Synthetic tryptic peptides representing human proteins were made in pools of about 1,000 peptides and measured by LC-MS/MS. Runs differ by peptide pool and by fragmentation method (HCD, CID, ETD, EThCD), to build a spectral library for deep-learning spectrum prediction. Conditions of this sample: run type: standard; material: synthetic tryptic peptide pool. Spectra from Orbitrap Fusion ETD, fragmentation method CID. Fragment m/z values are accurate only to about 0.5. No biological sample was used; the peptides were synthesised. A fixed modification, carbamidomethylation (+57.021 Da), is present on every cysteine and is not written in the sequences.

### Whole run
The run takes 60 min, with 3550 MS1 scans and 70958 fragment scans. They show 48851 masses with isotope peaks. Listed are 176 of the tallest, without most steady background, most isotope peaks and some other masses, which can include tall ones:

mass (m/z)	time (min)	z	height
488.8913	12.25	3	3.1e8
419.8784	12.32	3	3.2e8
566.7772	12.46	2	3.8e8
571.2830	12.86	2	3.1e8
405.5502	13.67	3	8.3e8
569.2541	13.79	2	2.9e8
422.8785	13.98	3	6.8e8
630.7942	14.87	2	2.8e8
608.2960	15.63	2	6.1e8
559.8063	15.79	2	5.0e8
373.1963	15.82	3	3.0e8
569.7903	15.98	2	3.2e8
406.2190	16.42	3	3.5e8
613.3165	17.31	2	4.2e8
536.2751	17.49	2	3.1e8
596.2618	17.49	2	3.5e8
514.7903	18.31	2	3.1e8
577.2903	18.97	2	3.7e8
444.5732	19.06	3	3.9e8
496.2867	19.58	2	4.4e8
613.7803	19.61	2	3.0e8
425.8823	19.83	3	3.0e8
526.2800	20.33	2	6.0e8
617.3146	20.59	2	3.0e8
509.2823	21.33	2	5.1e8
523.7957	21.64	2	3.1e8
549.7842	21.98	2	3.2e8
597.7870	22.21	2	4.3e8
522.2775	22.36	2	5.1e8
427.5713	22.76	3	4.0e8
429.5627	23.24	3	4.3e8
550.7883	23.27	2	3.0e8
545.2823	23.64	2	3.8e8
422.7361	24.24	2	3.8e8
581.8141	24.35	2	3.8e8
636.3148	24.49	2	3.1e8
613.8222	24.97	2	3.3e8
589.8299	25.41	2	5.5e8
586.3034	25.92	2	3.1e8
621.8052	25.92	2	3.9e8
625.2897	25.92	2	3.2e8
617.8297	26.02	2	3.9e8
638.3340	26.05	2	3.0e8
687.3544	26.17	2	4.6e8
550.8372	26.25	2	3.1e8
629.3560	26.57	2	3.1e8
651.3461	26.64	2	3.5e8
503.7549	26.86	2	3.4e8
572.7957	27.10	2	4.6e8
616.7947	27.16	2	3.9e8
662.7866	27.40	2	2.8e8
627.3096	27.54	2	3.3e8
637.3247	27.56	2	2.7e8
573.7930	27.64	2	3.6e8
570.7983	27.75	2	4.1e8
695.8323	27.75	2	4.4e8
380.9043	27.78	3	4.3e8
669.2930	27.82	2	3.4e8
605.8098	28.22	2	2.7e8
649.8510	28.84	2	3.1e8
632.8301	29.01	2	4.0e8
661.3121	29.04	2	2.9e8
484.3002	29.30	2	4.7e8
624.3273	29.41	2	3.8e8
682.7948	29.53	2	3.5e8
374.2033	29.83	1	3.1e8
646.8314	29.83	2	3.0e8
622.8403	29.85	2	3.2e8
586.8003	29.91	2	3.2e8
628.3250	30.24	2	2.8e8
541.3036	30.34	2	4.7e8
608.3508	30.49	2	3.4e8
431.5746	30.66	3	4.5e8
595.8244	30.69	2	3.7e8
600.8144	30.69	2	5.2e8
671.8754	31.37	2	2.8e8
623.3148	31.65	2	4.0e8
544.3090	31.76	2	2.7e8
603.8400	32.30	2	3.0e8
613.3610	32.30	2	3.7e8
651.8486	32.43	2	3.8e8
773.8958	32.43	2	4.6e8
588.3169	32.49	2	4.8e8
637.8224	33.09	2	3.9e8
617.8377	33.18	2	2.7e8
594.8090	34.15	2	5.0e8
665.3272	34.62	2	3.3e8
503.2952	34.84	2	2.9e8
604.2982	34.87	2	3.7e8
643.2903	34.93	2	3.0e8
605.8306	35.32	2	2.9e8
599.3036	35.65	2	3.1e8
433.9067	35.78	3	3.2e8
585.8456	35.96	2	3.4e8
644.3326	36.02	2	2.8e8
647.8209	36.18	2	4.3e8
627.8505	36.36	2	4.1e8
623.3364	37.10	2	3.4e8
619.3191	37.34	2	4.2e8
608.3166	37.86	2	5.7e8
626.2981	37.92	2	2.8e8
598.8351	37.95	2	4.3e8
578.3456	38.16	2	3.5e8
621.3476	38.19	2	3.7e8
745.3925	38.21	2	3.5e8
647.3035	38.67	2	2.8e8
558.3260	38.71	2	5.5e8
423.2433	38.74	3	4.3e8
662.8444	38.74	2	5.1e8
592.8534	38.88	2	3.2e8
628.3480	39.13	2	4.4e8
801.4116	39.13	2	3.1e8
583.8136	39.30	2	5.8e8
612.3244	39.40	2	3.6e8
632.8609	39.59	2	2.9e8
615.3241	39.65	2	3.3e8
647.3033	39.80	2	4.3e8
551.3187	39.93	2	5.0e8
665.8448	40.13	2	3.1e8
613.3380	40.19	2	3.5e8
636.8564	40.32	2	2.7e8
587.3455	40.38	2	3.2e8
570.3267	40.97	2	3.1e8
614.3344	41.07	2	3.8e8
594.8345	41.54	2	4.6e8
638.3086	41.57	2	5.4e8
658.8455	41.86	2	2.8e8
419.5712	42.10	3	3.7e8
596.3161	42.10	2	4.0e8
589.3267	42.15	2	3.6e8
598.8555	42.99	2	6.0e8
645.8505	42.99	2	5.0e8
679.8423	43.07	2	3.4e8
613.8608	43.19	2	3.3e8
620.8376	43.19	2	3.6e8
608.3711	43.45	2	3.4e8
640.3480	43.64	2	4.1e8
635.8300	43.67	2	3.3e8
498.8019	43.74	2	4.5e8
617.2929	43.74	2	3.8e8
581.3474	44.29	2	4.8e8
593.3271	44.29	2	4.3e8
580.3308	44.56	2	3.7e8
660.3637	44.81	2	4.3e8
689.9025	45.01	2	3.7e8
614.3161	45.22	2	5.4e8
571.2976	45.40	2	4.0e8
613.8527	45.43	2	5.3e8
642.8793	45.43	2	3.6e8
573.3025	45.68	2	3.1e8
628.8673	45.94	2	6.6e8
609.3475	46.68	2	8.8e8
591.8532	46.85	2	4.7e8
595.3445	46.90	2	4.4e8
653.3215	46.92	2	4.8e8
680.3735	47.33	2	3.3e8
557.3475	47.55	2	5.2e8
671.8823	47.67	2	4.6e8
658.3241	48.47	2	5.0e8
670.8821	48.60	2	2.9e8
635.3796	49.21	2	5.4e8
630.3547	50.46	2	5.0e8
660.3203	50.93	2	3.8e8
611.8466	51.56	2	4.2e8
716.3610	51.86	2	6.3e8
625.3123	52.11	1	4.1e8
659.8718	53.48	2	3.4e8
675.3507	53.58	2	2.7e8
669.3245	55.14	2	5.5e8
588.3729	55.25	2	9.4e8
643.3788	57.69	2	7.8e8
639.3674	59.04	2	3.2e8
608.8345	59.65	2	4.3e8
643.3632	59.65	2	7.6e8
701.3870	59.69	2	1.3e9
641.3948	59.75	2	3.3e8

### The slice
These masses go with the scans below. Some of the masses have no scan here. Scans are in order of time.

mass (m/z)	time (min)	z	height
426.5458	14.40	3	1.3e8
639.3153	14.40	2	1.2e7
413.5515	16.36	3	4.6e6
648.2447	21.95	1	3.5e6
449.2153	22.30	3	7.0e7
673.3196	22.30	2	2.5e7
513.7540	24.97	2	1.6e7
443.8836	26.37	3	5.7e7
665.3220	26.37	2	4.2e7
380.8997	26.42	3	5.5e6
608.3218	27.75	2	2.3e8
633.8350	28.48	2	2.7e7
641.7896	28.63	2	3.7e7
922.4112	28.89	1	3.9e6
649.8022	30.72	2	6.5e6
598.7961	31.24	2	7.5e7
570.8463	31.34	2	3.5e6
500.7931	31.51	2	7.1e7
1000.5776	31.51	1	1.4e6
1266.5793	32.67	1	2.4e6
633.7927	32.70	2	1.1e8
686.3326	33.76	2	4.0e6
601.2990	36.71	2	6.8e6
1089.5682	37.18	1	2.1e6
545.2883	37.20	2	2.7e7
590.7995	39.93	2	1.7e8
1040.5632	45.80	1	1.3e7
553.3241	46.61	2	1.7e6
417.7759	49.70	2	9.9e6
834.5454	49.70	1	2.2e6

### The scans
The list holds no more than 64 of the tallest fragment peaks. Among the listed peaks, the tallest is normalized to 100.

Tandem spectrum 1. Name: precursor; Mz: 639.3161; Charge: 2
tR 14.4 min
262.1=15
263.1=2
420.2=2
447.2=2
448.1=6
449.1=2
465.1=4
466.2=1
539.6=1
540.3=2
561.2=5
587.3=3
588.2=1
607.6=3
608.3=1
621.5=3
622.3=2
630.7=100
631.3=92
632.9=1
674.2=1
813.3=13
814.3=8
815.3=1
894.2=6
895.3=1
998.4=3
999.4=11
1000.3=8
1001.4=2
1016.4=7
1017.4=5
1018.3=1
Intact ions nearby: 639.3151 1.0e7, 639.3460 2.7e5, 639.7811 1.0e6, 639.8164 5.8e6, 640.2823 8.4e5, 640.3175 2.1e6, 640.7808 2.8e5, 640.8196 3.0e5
ID: QAAGHPEPLDSR
Posterior probability: 0.90
Interpreted peaks:
262.1 y2 +SR
587.3 y5 +PLD
813.3 y7 +PE
465.1 b5
1016.4 b10
448.1 b5-17
998.4 b10-18
999.4 b10-17
630.7 p-18^2
449.1 b5-17 M+1
466.2 b5 M+1
588.2 y5 M+1
814.3 y7 M+1
1000.3 b10-17 M+1
1017.4 b10 M+1

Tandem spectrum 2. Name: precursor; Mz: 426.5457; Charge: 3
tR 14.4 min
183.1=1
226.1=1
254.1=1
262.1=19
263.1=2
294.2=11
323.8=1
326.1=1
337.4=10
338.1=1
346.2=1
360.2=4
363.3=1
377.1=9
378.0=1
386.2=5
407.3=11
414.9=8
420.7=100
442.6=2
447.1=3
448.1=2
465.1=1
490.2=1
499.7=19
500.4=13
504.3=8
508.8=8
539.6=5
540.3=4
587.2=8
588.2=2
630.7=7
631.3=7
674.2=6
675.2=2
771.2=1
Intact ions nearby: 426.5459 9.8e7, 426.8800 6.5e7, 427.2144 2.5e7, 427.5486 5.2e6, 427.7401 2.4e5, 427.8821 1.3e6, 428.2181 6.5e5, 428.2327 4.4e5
ID: QAAGHPEPLDSR
Posterior probability: 0.99
Interpreted peaks:
262.1 y2 +SR
377.1 y3 +D
587.2 y5 +PL
294.2 y5^2
407.3 y7^2 +PE
504.3 y9^2 +GH
539.6 y10^2 +A
508.8 b10^2
447.1 b5-18
674.2 b7-17
337.4 b7-18^2
499.7 b10-18^2
420.7 p-18^3
378.0 y3 M+1
588.2 y5 M+1
675.2 b7-17 M+1

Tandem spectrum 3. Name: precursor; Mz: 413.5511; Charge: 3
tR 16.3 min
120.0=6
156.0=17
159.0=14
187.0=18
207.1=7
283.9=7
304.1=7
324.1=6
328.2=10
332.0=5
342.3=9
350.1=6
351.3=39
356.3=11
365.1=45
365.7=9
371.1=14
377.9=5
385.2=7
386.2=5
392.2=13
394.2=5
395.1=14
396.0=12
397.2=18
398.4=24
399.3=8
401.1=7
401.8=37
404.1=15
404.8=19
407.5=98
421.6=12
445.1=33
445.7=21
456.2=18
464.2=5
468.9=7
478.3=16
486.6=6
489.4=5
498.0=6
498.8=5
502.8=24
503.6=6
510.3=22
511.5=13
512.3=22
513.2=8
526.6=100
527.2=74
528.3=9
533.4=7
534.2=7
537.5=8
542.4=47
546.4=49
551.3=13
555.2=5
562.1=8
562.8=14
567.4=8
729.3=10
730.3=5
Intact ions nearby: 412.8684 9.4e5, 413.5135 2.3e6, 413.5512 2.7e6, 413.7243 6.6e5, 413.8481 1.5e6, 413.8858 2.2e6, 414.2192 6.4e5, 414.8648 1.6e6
ID: FSNRSHLLQH
Posterior probability: 0.99
Interpreted peaks:
156.0 y1 +H
397.2 y3 +LQ
510.3 y4 +L
324.1 y5^2 +H
445.7 y7^2 +RS
502.8 y8^2 +N
546.4 y9^2 +S
729.3 b6
365.1 b6^2
421.6 b7^2 +L
478.3 b8^2 +L
542.4 b9^2 +Q
332.0 b3-17
207.1 a2
407.5 p-18^3
730.3 b6 M+1

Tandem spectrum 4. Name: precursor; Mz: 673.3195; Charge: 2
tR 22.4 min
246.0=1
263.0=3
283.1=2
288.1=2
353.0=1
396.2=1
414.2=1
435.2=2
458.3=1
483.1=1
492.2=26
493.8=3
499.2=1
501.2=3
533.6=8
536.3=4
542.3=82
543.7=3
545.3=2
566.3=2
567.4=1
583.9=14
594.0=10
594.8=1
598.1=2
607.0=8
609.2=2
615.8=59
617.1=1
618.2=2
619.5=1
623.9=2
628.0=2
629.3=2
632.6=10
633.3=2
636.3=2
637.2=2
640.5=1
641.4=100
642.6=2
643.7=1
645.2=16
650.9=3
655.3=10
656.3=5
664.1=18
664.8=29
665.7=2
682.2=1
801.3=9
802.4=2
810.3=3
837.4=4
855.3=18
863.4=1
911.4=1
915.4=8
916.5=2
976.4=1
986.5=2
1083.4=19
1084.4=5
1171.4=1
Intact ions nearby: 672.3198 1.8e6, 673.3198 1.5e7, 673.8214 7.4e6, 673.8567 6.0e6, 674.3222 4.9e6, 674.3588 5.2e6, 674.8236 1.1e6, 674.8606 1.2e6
ID: DM[Oxidation]PANHQTFLR
Posterior probability: 0.99
Interpreted peaks:
435.2 y3 +FLR
536.3 y4 +T
801.3 y6 +HQ
915.4 y7 +N
493.8 y8^2 +A
1083.4 y9 +P
542.3 y9^2
615.8 y10^2 +M[Oxidation]
263.0 b2 +DM[Oxidation]
810.3 b7
607.0 y10-18^2
802.4 y6 M+1
916.5 y7 M+1
1084.4 y9 M+1

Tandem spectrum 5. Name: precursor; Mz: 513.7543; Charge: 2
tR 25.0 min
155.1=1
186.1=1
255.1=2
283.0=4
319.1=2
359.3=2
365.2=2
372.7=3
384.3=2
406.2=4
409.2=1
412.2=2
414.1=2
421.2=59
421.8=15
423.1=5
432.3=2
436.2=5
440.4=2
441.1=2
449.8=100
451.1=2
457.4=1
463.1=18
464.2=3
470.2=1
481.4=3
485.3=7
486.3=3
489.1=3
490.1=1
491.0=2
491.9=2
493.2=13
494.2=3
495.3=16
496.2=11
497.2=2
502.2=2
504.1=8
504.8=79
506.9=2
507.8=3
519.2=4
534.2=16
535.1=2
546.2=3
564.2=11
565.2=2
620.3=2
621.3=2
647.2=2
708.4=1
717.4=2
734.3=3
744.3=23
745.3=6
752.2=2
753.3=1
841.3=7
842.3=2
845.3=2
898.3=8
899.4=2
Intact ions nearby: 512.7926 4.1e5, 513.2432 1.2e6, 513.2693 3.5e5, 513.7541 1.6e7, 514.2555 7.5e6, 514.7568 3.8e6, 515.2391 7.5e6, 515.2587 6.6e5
ID: GAGPPLAGSHY
Posterior probability: 0.99
Interpreted peaks:
319.1 y2 +HY
406.2 y3 +S
463.1 y4 +G
534.2 y5 +A
647.2 y6 +L
744.3 y7 +P
372.7 y7^2
841.3 y8 +P
421.2 y8^2
898.3 y9 +G
449.8 y9^2
485.3 y10^2 +A
283.0 b4
493.2 b6 +PL
564.2 b7 +A
621.3 b8 +G
845.3 b10 +SH
546.2 b7-18
255.1 a4
504.8 p-18^2
464.2 y4 M+1
494.2 b6 M+1
535.1 y5 M+1
565.2 b7 M+1
745.3 y7 M+1
842.3 y8 M+1
899.4 y9 M+1

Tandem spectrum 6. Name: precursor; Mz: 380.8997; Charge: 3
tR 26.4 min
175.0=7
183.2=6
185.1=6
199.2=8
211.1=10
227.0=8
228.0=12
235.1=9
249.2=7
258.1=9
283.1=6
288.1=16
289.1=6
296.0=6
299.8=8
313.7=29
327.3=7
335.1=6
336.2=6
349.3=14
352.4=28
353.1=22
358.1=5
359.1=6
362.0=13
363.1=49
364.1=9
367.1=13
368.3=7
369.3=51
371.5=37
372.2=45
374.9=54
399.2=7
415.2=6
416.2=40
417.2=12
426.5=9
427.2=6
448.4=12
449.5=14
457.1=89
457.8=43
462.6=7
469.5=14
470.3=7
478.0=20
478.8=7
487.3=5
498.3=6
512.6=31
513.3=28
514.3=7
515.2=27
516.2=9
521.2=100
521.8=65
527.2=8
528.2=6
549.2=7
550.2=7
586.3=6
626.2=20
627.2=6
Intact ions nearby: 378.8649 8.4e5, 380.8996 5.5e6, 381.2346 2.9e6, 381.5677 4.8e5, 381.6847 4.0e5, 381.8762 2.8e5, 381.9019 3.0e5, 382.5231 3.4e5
ID: VQRLEVQLR
Posterior probability: 0.99
Interpreted peaks:
175.0 y1 +R
288.1 y2 +L
416.2 y3 +Q
515.2 y4 +V
258.1 y4^2
457.1 y7^2 +RLE
521.2 y8^2 +Q
228.0 b2 +VQ
626.2 b5 +RLE
363.1 b6^2 +V
211.1 b2-17
367.1 b3-17
313.7 b5^2 or y5-18^2
374.9 p-18^3
417.2 y3 M+1
516.2 y4 M+1
627.2 b5 M+1

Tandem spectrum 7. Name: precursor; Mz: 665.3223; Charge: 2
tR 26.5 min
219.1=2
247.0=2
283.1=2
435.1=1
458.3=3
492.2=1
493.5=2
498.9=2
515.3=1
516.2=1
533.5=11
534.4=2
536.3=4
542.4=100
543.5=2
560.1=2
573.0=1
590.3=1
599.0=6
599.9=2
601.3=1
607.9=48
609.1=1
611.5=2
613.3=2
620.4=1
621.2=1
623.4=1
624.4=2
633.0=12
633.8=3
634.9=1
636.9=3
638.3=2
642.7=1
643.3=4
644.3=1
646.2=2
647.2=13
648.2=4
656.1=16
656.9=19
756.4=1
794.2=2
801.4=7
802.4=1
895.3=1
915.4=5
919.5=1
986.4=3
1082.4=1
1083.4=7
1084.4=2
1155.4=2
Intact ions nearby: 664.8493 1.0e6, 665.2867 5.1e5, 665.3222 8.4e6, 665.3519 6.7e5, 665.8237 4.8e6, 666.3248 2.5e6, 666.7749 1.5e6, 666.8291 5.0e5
Relative to scan 4, this peptide measures about 15.99 Da lighter. Shared peaks include scan 4's y4, y6, y7, y9 and y9^2. Shifted by that mass, divided by the ion's charge: that scan's b7 to 794.2, y10^2 to 607.9.
ID: DMPANHQTFLR
Posterior probability: 0.99
Interpreted peaks:
536.3 y4
801.4 y6 +HQ
915.4 y7 +N
458.3 y7^2
986.4 y8 +A
1083.4 y9 +P
542.4 y9^2
607.9 y10^2 +M
794.2 b7
647.2 y5-17
533.5 y9-18^2
599.0 y10-18^2
656.1 p-18^2
802.4 y6 M+1
1084.4 y9 M+1

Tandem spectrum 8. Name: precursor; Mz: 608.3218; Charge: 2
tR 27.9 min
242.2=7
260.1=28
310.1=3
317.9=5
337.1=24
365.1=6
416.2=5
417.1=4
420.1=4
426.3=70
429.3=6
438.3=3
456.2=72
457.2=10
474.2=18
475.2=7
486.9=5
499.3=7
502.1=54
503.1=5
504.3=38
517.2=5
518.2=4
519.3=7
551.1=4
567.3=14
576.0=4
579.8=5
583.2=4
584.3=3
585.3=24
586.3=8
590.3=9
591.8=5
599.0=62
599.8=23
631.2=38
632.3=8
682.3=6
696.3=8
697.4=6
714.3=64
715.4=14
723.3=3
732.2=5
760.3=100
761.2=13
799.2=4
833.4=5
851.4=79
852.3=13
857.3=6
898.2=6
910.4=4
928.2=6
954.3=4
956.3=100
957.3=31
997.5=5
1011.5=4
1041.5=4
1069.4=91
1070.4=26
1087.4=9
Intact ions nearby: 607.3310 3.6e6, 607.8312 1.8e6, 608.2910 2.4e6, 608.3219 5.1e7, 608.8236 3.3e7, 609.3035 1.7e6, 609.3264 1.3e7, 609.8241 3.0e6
ID: [Gln->pyro-Glu]-QPGVHEEPVLK
Posterior probability: 0.99
Interpreted peaks:
260.1 y2 +LK
456.2 y4 +PV
585.3 y5 +E
714.3 y6 +E
851.4 y7 +H
426.3 y7^2
504.3 y9^2 +GV
365.1 b4
502.1 b5 +H
631.2 b6 +E
760.3 b7 +E
857.3 b8 +P
956.3 b9 +V
1069.4 b10 +L
242.2 y2-18
438.3 y4-18
567.3 y5-18
696.3 y6-18
833.4 y7-18
1087.4 y10-17
337.1 a4
474.2 a5
1041.5 a10
599.0 p-18^2
457.2 y4 M+1
503.1 b5 M+1
586.3 y5 M+1
632.3 b6 M+1
715.4 y6 M+1
761.2 b7 M+1
852.3 y7 M+1
957.3 b9 M+1
1070.4 b10 M+1

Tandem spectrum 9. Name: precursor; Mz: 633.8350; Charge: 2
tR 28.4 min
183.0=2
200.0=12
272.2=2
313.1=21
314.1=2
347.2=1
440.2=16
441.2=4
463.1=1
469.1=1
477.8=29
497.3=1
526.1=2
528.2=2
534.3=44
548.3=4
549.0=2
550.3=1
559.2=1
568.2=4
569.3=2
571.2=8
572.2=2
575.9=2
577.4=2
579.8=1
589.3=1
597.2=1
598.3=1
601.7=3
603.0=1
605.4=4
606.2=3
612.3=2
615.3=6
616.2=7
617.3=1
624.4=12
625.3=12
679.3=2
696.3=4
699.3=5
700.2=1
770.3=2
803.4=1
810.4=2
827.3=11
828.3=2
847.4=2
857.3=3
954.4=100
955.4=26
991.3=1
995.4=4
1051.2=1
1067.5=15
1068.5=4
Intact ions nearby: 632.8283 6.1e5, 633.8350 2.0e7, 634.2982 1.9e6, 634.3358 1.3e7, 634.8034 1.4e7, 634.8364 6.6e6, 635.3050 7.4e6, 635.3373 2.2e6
ID: AQLPSAQMPAPR
Posterior probability: 0.99
Interpreted peaks:
272.2 y2 +PR
440.2 y4 +PA
571.2 y5 +M
699.3 y6 +Q
857.3 y8 +SA
954.4 y9 +P
477.8 y9^2
1067.5 y10 +L
534.3 y10^2
200.0 b2 +AQ
313.1 b3 +L
568.2 b6 +PSA
696.3 b7 +Q
827.3 b8 +M
995.4 b10 +PA
441.2 y4 M+1
569.3 b6 M+1
572.2 y5 M+1
700.2 y6 M+1
828.3 b8 M+1
955.4 y9 M+1
1068.5 y10 M+1

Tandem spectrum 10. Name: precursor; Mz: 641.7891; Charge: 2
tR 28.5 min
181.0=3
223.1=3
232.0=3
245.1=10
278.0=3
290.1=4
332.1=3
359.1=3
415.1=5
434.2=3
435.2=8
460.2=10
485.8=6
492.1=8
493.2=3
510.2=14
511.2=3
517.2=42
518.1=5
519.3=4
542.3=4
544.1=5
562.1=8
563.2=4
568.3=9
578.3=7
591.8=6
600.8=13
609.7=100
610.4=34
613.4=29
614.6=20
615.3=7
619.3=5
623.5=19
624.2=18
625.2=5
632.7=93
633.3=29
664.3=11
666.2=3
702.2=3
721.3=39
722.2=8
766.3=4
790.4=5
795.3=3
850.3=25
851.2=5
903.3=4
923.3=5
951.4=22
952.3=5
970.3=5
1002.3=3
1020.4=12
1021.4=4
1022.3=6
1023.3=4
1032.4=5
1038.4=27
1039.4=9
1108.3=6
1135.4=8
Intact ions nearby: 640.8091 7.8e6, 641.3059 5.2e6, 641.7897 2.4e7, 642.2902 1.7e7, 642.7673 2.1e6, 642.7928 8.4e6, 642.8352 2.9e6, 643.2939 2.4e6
ID: M[Oxidation]PSTEGFGGLDR
Posterior probability: 0.99
Interpreted peaks:
290.1 y2 +DR
460.2 y4 +GL
517.2 y5 +G
664.3 y6 +F
721.3 y7 +G
850.3 y8 +E
951.4 y9 +T
1038.4 y10 +S
1135.4 y11 +P
568.3 y11^2
245.1 b2 +M[Oxidation]P
332.1 b3 +S
562.1 b5 +TE
619.3 b6 +G
766.3 b7 +F
1108.3 b11
1020.4 y10-18
415.1 b4-18
544.1 b5-18
795.3 a8
632.7 p-18^2
518.1 y5 M+1
722.2 y7 M+1
851.2 y8 M+1
952.3 y9 M+1
1039.4 y10 M+1

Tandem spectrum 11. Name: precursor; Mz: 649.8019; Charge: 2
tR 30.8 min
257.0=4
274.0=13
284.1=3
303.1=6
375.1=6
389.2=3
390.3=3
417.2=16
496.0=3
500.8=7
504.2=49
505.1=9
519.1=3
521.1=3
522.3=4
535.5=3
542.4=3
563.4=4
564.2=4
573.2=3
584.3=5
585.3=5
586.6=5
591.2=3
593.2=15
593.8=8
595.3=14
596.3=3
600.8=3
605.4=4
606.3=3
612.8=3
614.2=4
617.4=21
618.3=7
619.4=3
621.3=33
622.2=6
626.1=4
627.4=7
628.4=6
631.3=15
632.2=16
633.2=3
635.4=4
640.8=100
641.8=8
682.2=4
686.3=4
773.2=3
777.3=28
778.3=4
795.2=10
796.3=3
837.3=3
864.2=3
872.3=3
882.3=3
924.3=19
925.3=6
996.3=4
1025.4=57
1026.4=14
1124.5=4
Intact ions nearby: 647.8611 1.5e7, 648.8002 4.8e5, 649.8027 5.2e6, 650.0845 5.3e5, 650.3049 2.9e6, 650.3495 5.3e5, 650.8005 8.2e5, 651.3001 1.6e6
ID: ICTFCLSNQR
Posterior probability: 0.99
Interpreted peaks:
303.1 y2 +QR
417.2 y3 +N
504.2 y4 +S
617.4 y5 +L
777.3 y6 +C
924.3 y7 +F
1025.4 y8 +T
593.2 y9^2 +C
274.0 b2 +IC
375.1 b3 +T
522.3 b4 +F
682.2 b5 +C
795.2 b6 +L
882.3 b7 +S
996.3 b8 +N
1124.5 b9 +Q
864.2 b7-18
640.8 p-18^2
505.1 y4 M+1
618.3 y5 M+1
778.3 y6 M+1
796.3 b6 M+1
925.3 y7 M+1
1026.4 y8 M+1

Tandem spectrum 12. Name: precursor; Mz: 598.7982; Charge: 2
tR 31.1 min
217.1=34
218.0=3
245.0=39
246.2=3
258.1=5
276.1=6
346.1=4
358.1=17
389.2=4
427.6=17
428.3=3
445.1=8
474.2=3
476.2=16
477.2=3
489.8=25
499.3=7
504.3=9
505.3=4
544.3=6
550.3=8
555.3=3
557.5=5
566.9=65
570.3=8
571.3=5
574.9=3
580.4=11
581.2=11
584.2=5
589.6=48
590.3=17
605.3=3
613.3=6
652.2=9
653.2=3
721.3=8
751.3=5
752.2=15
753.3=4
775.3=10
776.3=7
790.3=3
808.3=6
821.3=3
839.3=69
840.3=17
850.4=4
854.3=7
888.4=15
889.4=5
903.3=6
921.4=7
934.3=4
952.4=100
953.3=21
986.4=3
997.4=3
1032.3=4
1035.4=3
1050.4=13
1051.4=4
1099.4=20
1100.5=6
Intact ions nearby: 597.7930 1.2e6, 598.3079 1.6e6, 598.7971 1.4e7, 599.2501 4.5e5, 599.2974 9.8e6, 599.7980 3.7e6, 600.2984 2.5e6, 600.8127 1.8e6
ID: PFLSM[Oxidation]ESIEK
Posterior probability: 0.99
Interpreted peaks:
276.1 y2 +EK
389.2 y3 +I
476.2 y4 +S
605.3 y5 +E
752.2 y6 +M[Oxidation]
839.3 y7 +S
952.4 y8 +L
1099.4 y9 +F
550.3 y9^2
245.0 b2 +PF
358.1 b3 +L
445.1 b4 +S
721.3 b6 +M[Oxidation]E
808.3 b7 +S
921.4 b8 +I
1050.4 b9 +E
258.1 y2-18
821.3 y7-18
934.3 y8-18
790.3 b7-18
903.3 b8-18
1032.3 b9-18
217.1 a2
589.6 p-18^2
477.2 y4 M+1
753.3 y6 M+1
840.3 y7 M+1
953.3 y8 M+1
1051.4 b9 M+1
1100.5 y9 M+1

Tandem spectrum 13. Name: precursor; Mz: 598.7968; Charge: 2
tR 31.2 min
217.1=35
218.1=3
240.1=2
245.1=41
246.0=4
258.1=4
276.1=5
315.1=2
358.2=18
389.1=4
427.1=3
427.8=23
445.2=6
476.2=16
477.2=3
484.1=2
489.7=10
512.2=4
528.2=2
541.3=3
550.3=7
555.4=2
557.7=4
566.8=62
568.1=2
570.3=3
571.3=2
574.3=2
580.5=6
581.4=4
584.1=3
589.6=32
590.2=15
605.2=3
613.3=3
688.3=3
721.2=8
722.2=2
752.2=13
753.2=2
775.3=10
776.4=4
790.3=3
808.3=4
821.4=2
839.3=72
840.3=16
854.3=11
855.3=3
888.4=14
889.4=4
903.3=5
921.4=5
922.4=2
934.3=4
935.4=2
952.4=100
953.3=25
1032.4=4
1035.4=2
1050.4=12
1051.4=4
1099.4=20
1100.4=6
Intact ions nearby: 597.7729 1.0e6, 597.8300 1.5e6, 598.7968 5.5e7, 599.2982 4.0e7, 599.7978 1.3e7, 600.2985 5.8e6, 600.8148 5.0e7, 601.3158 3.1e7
The same precursor as scan 12 and at about the same time. The peaks in common include that scan's y3, y4, y5, y6, y7, y8, y9 and y9^2.
ID: PFLSM[Oxidation]ESIEK
Posterior probability: 0.99
Interpreted peaks:
276.1 y2 +EK
389.1 y3 +I
476.2 y4 +S
605.2 y5 +E
752.2 y6 +M[Oxidation]
839.3 y7 +S
952.4 y8 +L
1099.4 y9 +F
550.3 y9^2
245.1 b2 +PF
358.2 b3 +L
445.2 b4 +S
721.2 b6 +M[Oxidation]E
808.3 b7 +S
921.4 b8 +I
1050.4 b9 +E
258.1 y2-18
821.4 y7-18
934.3 y8-18
427.1 b4-18
574.3 b5-18
790.3 b7-18
903.3 b8-18
1032.4 b9-18
217.1 a2
589.6 p-18^2
477.2 y4 M+1
722.2 b6 M+1
753.2 y6 M+1
840.3 y7 M+1
922.4 b8 M+1
953.3 y8 M+1
1051.4 b9 M+1
1100.4 y9 M+1

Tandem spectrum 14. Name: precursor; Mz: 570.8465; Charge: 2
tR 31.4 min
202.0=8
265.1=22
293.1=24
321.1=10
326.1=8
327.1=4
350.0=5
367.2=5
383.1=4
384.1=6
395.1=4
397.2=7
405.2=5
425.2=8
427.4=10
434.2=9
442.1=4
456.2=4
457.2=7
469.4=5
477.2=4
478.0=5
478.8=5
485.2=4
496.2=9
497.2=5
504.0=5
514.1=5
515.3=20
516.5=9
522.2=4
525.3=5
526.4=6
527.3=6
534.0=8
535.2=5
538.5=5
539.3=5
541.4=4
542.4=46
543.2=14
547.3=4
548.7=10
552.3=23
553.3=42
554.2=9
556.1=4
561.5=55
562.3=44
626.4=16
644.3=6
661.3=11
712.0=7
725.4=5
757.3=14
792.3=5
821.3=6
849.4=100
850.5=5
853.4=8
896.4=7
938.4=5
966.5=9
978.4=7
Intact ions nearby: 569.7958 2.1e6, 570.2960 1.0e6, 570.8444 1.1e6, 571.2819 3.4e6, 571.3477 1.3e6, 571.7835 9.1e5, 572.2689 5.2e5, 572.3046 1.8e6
The same neutral mass as scan 6, in a different charge state, but 5 min later. Recurring here: scan 6's b5, y4 and y7^2.
ID: VQRLEVQLR
Posterior probability: 0.99
Interpreted peaks:
515.3 y4
644.3 y5 +E
757.3 y6 +L
457.2 y7^2 +R
384.1 b3 +VQR
626.4 b5 +LE
725.4 b6 +V
853.4 b7 +Q
427.4 b7^2
966.5 b8 +L
896.4 y7-17
367.2 b3-17
561.5 p-18^2

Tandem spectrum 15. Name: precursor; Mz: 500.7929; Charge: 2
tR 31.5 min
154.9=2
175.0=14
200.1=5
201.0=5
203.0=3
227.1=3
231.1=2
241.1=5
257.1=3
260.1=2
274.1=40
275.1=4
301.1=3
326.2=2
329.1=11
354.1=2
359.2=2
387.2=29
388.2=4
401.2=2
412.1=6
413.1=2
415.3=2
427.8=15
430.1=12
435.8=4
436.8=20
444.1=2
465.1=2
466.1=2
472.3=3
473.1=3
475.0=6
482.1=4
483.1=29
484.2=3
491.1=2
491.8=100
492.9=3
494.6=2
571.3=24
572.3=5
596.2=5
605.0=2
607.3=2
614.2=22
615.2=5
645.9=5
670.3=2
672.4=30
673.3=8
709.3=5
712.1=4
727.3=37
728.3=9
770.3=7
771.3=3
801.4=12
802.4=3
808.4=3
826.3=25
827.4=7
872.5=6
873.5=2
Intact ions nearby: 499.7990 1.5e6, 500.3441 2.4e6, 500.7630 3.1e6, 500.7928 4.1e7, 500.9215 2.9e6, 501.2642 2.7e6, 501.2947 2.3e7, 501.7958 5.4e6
ID: GAAETALLVR
Posterior probability: 0.99
Interpreted peaks:
175.0 y1 +R
274.1 y2 +V
387.2 y3 +L
571.3 y5 +AL
672.4 y6 +T
801.4 y7 +E
872.5 y8 +A
436.8 y8^2
200.1 b3 +GAA
329.1 b4 +E
430.1 b5 +T
614.2 b7 +AL
727.3 b8 +L
826.3 b9 +V
257.1 y2-17
427.8 y8-18^2
412.1 b5-18
483.1 b6-18
596.2 b7-18
709.3 b8-18
808.4 b9-18
301.1 a4
473.1 a6
491.8 p-18^2
388.2 y3 M+1
413.1 b5-18 M+1
484.2 b6-18 M+1
572.3 y5 M+1
615.2 b7 M+1
673.3 y6 M+1
728.3 b8 M+1
802.4 y7 M+1
827.4 b9 M+1
873.5 y8 M+1

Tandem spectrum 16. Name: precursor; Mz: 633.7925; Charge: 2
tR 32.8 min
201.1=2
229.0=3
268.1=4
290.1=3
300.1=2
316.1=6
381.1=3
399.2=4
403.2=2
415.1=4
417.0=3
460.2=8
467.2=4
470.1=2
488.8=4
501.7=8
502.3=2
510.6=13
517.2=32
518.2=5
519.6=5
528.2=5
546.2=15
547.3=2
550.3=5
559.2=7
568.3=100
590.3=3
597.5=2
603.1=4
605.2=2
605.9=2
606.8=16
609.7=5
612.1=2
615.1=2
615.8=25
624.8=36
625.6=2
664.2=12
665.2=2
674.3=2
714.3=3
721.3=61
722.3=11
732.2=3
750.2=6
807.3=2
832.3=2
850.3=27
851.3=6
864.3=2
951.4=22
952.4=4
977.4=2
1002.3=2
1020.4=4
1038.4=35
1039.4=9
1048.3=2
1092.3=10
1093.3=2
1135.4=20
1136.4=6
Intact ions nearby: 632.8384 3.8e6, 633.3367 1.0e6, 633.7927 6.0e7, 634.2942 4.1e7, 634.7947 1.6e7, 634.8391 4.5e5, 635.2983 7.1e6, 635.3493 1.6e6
Relative to scan 10, this peptide measures about 15.99 Da lighter. Shared peaks include scan 10's y5, y6, y7, y8, y9, y10, y11 and y11^2. Shifted by that mass: scan 10's b2 to 229.0, b3 to 316.1, b5 to 546.2, b6 to 603.1, b7 to 750.2.
ID: MPSTEGFGGLDR
Posterior probability: 0.99
Interpreted peaks:
290.1 y2 +DR
403.2 y3 +L
460.2 y4 +G
517.2 y5 +G
664.2 y6 +F
721.3 y7 +G
850.3 y8 +E
951.4 y9 +T
1038.4 y10 +S
1135.4 y11 +P
568.3 y11^2
229.0 b2 +MP
316.1 b3 +S
546.2 b5 +TE
603.1 b6 +G
750.2 b7 +F
807.3 b8 +G
864.3 b9 +G
977.4 b10 +L
1092.3 b11 +D
832.3 y8-18
1020.4 y10-18
399.2 b4-18
528.2 b5-18
732.2 b7-18
201.1 a2
624.8 p-18^2
547.3 b5 M+1
665.2 y6 M+1
722.3 y7 M+1
851.3 y8 M+1
952.4 y9 M+1
1039.4 y10 M+1
1093.3 b11 M+1
1136.4 y11 M+1

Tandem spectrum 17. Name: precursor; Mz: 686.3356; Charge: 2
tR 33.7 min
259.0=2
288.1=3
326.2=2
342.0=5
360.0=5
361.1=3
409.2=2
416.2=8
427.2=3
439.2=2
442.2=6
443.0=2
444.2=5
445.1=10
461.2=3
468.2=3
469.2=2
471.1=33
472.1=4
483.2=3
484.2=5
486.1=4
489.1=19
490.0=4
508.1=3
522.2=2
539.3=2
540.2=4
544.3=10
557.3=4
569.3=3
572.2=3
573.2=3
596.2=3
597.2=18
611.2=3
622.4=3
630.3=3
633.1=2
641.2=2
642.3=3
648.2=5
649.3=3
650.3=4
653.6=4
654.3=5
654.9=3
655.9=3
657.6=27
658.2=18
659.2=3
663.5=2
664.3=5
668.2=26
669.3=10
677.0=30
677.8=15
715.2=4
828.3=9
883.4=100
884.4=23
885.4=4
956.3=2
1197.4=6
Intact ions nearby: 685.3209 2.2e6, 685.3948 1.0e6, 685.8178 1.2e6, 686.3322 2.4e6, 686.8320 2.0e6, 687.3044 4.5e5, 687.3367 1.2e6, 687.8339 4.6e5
ID: [Gln->pyro-Glu]-QM[Oxidation]TEPELQQLR
Posterior probability: 0.98
Interpreted peaks:
288.1 y2 +LR
416.2 y3 +Q
544.3 y4 +Q
883.4 y7 +PEL
442.2 y7^2
557.3 y9^2 +TE
259.0 b2 +[Gln->pyro-Glu]-QM[Oxidation]
360.0 b3 +T
489.1 b4 +E
715.2 b6 +PE
828.3 b7 +L
956.3 b8 +Q
1197.4 b10 +QL
342.0 b3-18
471.1 b4-18
461.2 a4
677.0 p-18^2
490.0 b4 M+1
884.4 y7 M+1

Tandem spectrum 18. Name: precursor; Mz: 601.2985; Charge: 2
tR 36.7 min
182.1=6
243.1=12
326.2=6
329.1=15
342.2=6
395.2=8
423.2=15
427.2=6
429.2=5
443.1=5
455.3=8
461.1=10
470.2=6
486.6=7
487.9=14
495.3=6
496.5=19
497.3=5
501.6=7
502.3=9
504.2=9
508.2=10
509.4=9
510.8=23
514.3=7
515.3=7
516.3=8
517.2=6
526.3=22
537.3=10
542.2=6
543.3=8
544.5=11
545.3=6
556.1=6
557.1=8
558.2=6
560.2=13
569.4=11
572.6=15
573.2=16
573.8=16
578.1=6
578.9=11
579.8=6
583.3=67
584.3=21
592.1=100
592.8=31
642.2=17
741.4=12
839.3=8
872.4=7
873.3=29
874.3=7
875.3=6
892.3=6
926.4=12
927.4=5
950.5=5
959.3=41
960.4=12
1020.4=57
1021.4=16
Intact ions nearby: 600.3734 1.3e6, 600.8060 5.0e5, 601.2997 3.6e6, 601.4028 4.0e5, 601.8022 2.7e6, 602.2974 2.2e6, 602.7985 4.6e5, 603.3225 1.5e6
ID: LESMVKNAFY
Posterior probability: 0.99
Interpreted peaks:
182.1 y1 +Y
329.1 y2 +F
514.3 y4 +NA
642.2 y5 +K
741.4 y6 +V
872.4 y7 +M
959.3 y8 +S
243.1 b2 +LE
461.1 b4 +SM
560.2 b5 +V
873.3 b8 +KNA
1020.4 b9 +F
510.8 b9^2
443.1 b4-18
542.2 b5-18
592.1 p-18^2
874.3 b8 M+1
960.4 y8 M+1
1021.4 b9 M+1

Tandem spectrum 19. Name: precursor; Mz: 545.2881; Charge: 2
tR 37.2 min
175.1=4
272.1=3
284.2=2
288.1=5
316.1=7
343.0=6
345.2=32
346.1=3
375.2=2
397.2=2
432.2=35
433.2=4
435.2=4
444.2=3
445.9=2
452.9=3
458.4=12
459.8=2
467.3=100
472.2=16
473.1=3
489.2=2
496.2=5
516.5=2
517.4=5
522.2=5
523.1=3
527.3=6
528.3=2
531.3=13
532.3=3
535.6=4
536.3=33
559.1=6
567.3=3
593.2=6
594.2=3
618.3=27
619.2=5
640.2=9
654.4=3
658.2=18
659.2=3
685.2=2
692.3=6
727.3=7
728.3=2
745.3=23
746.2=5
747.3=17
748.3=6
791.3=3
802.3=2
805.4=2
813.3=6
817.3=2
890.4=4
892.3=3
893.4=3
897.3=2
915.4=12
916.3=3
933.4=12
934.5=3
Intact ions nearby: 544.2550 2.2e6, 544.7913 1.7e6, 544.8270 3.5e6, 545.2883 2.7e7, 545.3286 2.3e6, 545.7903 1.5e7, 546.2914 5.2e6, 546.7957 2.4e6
ID: GVWESVSGLR
Posterior probability: 0.99
Interpreted peaks:
175.1 y1 +R
288.1 y2 +L
345.2 y3 +G
432.2 y4 +S
531.3 y5 +V
618.3 y6 +S
747.3 y7 +E
933.4 y8 +W
467.3 y8^2
343.0 b3 +GVW
472.2 b4 +E
559.1 b5 +S
658.2 b6 +V
745.3 b7 +S
802.3 b8 +G
915.4 b9 +L
458.4 y8-18^2
640.2 b6-18
727.3 b7-18
897.3 b9-18
444.2 a4
536.3 p-18^2
433.2 y4 M+1
473.1 b4 M+1
532.3 y5 M+1
619.2 y6 M+1
659.2 b6 M+1
728.3 b7-18 M+1
746.2 b7 M+1
748.3 y7 M+1
934.5 y8 M+1

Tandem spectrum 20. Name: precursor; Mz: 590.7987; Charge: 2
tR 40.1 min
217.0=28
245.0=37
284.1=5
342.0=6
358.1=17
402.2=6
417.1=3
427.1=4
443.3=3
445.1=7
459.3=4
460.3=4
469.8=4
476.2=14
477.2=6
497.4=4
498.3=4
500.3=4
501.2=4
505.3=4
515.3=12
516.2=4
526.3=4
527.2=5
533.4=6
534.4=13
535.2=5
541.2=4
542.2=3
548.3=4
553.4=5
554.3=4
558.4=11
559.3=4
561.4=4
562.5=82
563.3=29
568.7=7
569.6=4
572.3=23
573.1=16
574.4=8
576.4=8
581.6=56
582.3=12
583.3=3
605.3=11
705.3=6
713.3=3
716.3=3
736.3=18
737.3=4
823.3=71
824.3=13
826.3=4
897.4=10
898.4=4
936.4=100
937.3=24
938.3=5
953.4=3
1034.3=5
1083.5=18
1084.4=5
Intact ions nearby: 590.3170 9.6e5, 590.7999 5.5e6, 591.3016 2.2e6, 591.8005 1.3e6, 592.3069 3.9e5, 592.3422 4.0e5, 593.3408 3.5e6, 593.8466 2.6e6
Against scan 13, the neutral mass is about 16.00 Da lighter. Shared peaks include scan 13's b2, b3, b4, y4 and y5. Moved by the same mass: scan 13's b6 to 705.3, b9 to 1034.3, y6 to 736.3, y7 to 823.3, y8 to 936.4.
ID: PFLSMESIEK
Posterior probability: 0.99
Interpreted peaks:
476.2 y4
605.3 y5 +E
736.3 y6 +M
823.3 y7 +S
936.4 y8 +L
1083.5 y9 +F
245.0 b2 +PF
358.1 b3 +L
445.1 b4 +S
705.3 b6 +ME
1034.3 b9 +SIE
459.3 y4-17
427.1 b4-18
217.0 a2
417.1 a4
581.6 p-18^2
737.3 y6 M+1
824.3 y7 M+1
937.3 y8 M+1
1084.4 y9 M+1

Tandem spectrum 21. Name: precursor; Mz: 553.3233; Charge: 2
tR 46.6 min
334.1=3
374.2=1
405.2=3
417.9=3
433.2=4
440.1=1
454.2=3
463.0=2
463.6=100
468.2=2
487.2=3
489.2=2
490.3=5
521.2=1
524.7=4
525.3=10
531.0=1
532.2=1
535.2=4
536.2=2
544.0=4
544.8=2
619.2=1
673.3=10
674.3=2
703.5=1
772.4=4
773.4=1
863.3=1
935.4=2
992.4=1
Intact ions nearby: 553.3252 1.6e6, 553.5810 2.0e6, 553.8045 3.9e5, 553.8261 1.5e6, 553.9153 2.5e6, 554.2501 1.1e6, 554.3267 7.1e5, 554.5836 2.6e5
ID: GLYVWINLK
Posterior probability: 0.99
Interpreted peaks:
487.2 y4
673.3 y5 +W
772.4 y6 +V
468.2 y7^2 +Y
525.3 y8^2 +L
334.1 b3 +GLY
433.2 b4 +V
619.2 b5 +W
405.2 a4
674.3 y5 M+1
773.4 y6 M+1

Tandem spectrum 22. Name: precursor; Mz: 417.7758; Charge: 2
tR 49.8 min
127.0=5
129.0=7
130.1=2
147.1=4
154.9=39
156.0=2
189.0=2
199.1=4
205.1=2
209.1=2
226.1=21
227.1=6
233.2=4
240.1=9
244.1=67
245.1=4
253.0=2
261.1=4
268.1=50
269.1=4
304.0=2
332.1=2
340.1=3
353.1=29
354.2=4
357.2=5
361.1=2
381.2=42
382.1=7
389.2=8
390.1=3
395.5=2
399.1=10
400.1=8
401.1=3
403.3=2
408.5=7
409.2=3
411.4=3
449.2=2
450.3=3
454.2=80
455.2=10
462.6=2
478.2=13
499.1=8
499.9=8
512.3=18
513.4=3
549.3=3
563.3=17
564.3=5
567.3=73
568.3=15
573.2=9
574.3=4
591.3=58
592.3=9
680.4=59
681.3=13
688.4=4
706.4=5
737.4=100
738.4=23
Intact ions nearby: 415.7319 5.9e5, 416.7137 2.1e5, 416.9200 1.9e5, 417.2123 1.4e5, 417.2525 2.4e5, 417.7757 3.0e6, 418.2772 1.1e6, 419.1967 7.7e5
ID: PGILPLPK
Posterior probability: 0.99
Interpreted peaks:
147.1 y1 +K
244.1 y2 +P
357.2 y3 +L
454.2 y4 +P
567.3 y5 +L
680.4 y6 +I
737.4 y7 +G
154.9 b2 +PG
268.1 b3 +I
381.2 b4 +L
478.2 b5 +P
591.3 b6 +L
688.4 b7 +P
129.0 y1-18
226.1 y2-18
340.1 y3-17
549.3 y5-18
573.2 b6-18
127.0 a2
240.1 a3
563.3 a6
382.1 b4 M+1
455.2 y4 M+1
568.3 y5 M+1
574.3 b6-18 M+1
592.3 b6 M+1
681.3 y6 M+1
738.4 y7 M+1

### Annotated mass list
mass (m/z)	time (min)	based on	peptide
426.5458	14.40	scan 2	QAAGHPEPLDSR
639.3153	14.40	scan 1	QAAGHPEPLDSR
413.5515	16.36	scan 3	FSNRSHLLQH
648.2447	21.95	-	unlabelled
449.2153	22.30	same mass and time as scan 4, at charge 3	DM[Oxidation]PANHQTFLR
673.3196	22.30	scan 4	DM[Oxidation]PANHQTFLR
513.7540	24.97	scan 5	GAGPPLAGSHY
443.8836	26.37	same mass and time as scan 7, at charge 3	DMPANHQTFLR
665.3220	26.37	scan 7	DMPANHQTFLR
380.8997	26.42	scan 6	VQRLEVQLR
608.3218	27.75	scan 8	[Gln->pyro-Glu]-QPGVHEEPVLK
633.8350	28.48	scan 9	AQLPSAQMPAPR
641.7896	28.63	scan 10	M[Oxidation]PSTEGFGGLDR
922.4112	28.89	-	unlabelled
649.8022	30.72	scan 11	ICTFCLSNQR
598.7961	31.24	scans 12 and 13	PFLSM[Oxidation]ESIEK
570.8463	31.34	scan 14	VQRLEVQLR
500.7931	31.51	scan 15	GAAETALLVR
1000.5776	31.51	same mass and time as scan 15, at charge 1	GAAETALLVR
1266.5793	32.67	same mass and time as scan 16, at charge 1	MPSTEGFGGLDR
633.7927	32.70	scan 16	MPSTEGFGGLDR
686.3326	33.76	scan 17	[Gln->pyro-Glu]-QM[Oxidation]TEPELQQLR
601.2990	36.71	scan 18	LESMVKNAFY
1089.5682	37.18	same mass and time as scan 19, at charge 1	GVWESVSGLR
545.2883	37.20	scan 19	GVWESVSGLR
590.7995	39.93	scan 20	PFLSMESIEK
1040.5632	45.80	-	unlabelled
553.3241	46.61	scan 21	GLYVWINLK
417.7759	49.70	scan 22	PGILPLPK
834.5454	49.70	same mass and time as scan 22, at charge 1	PGILPLPK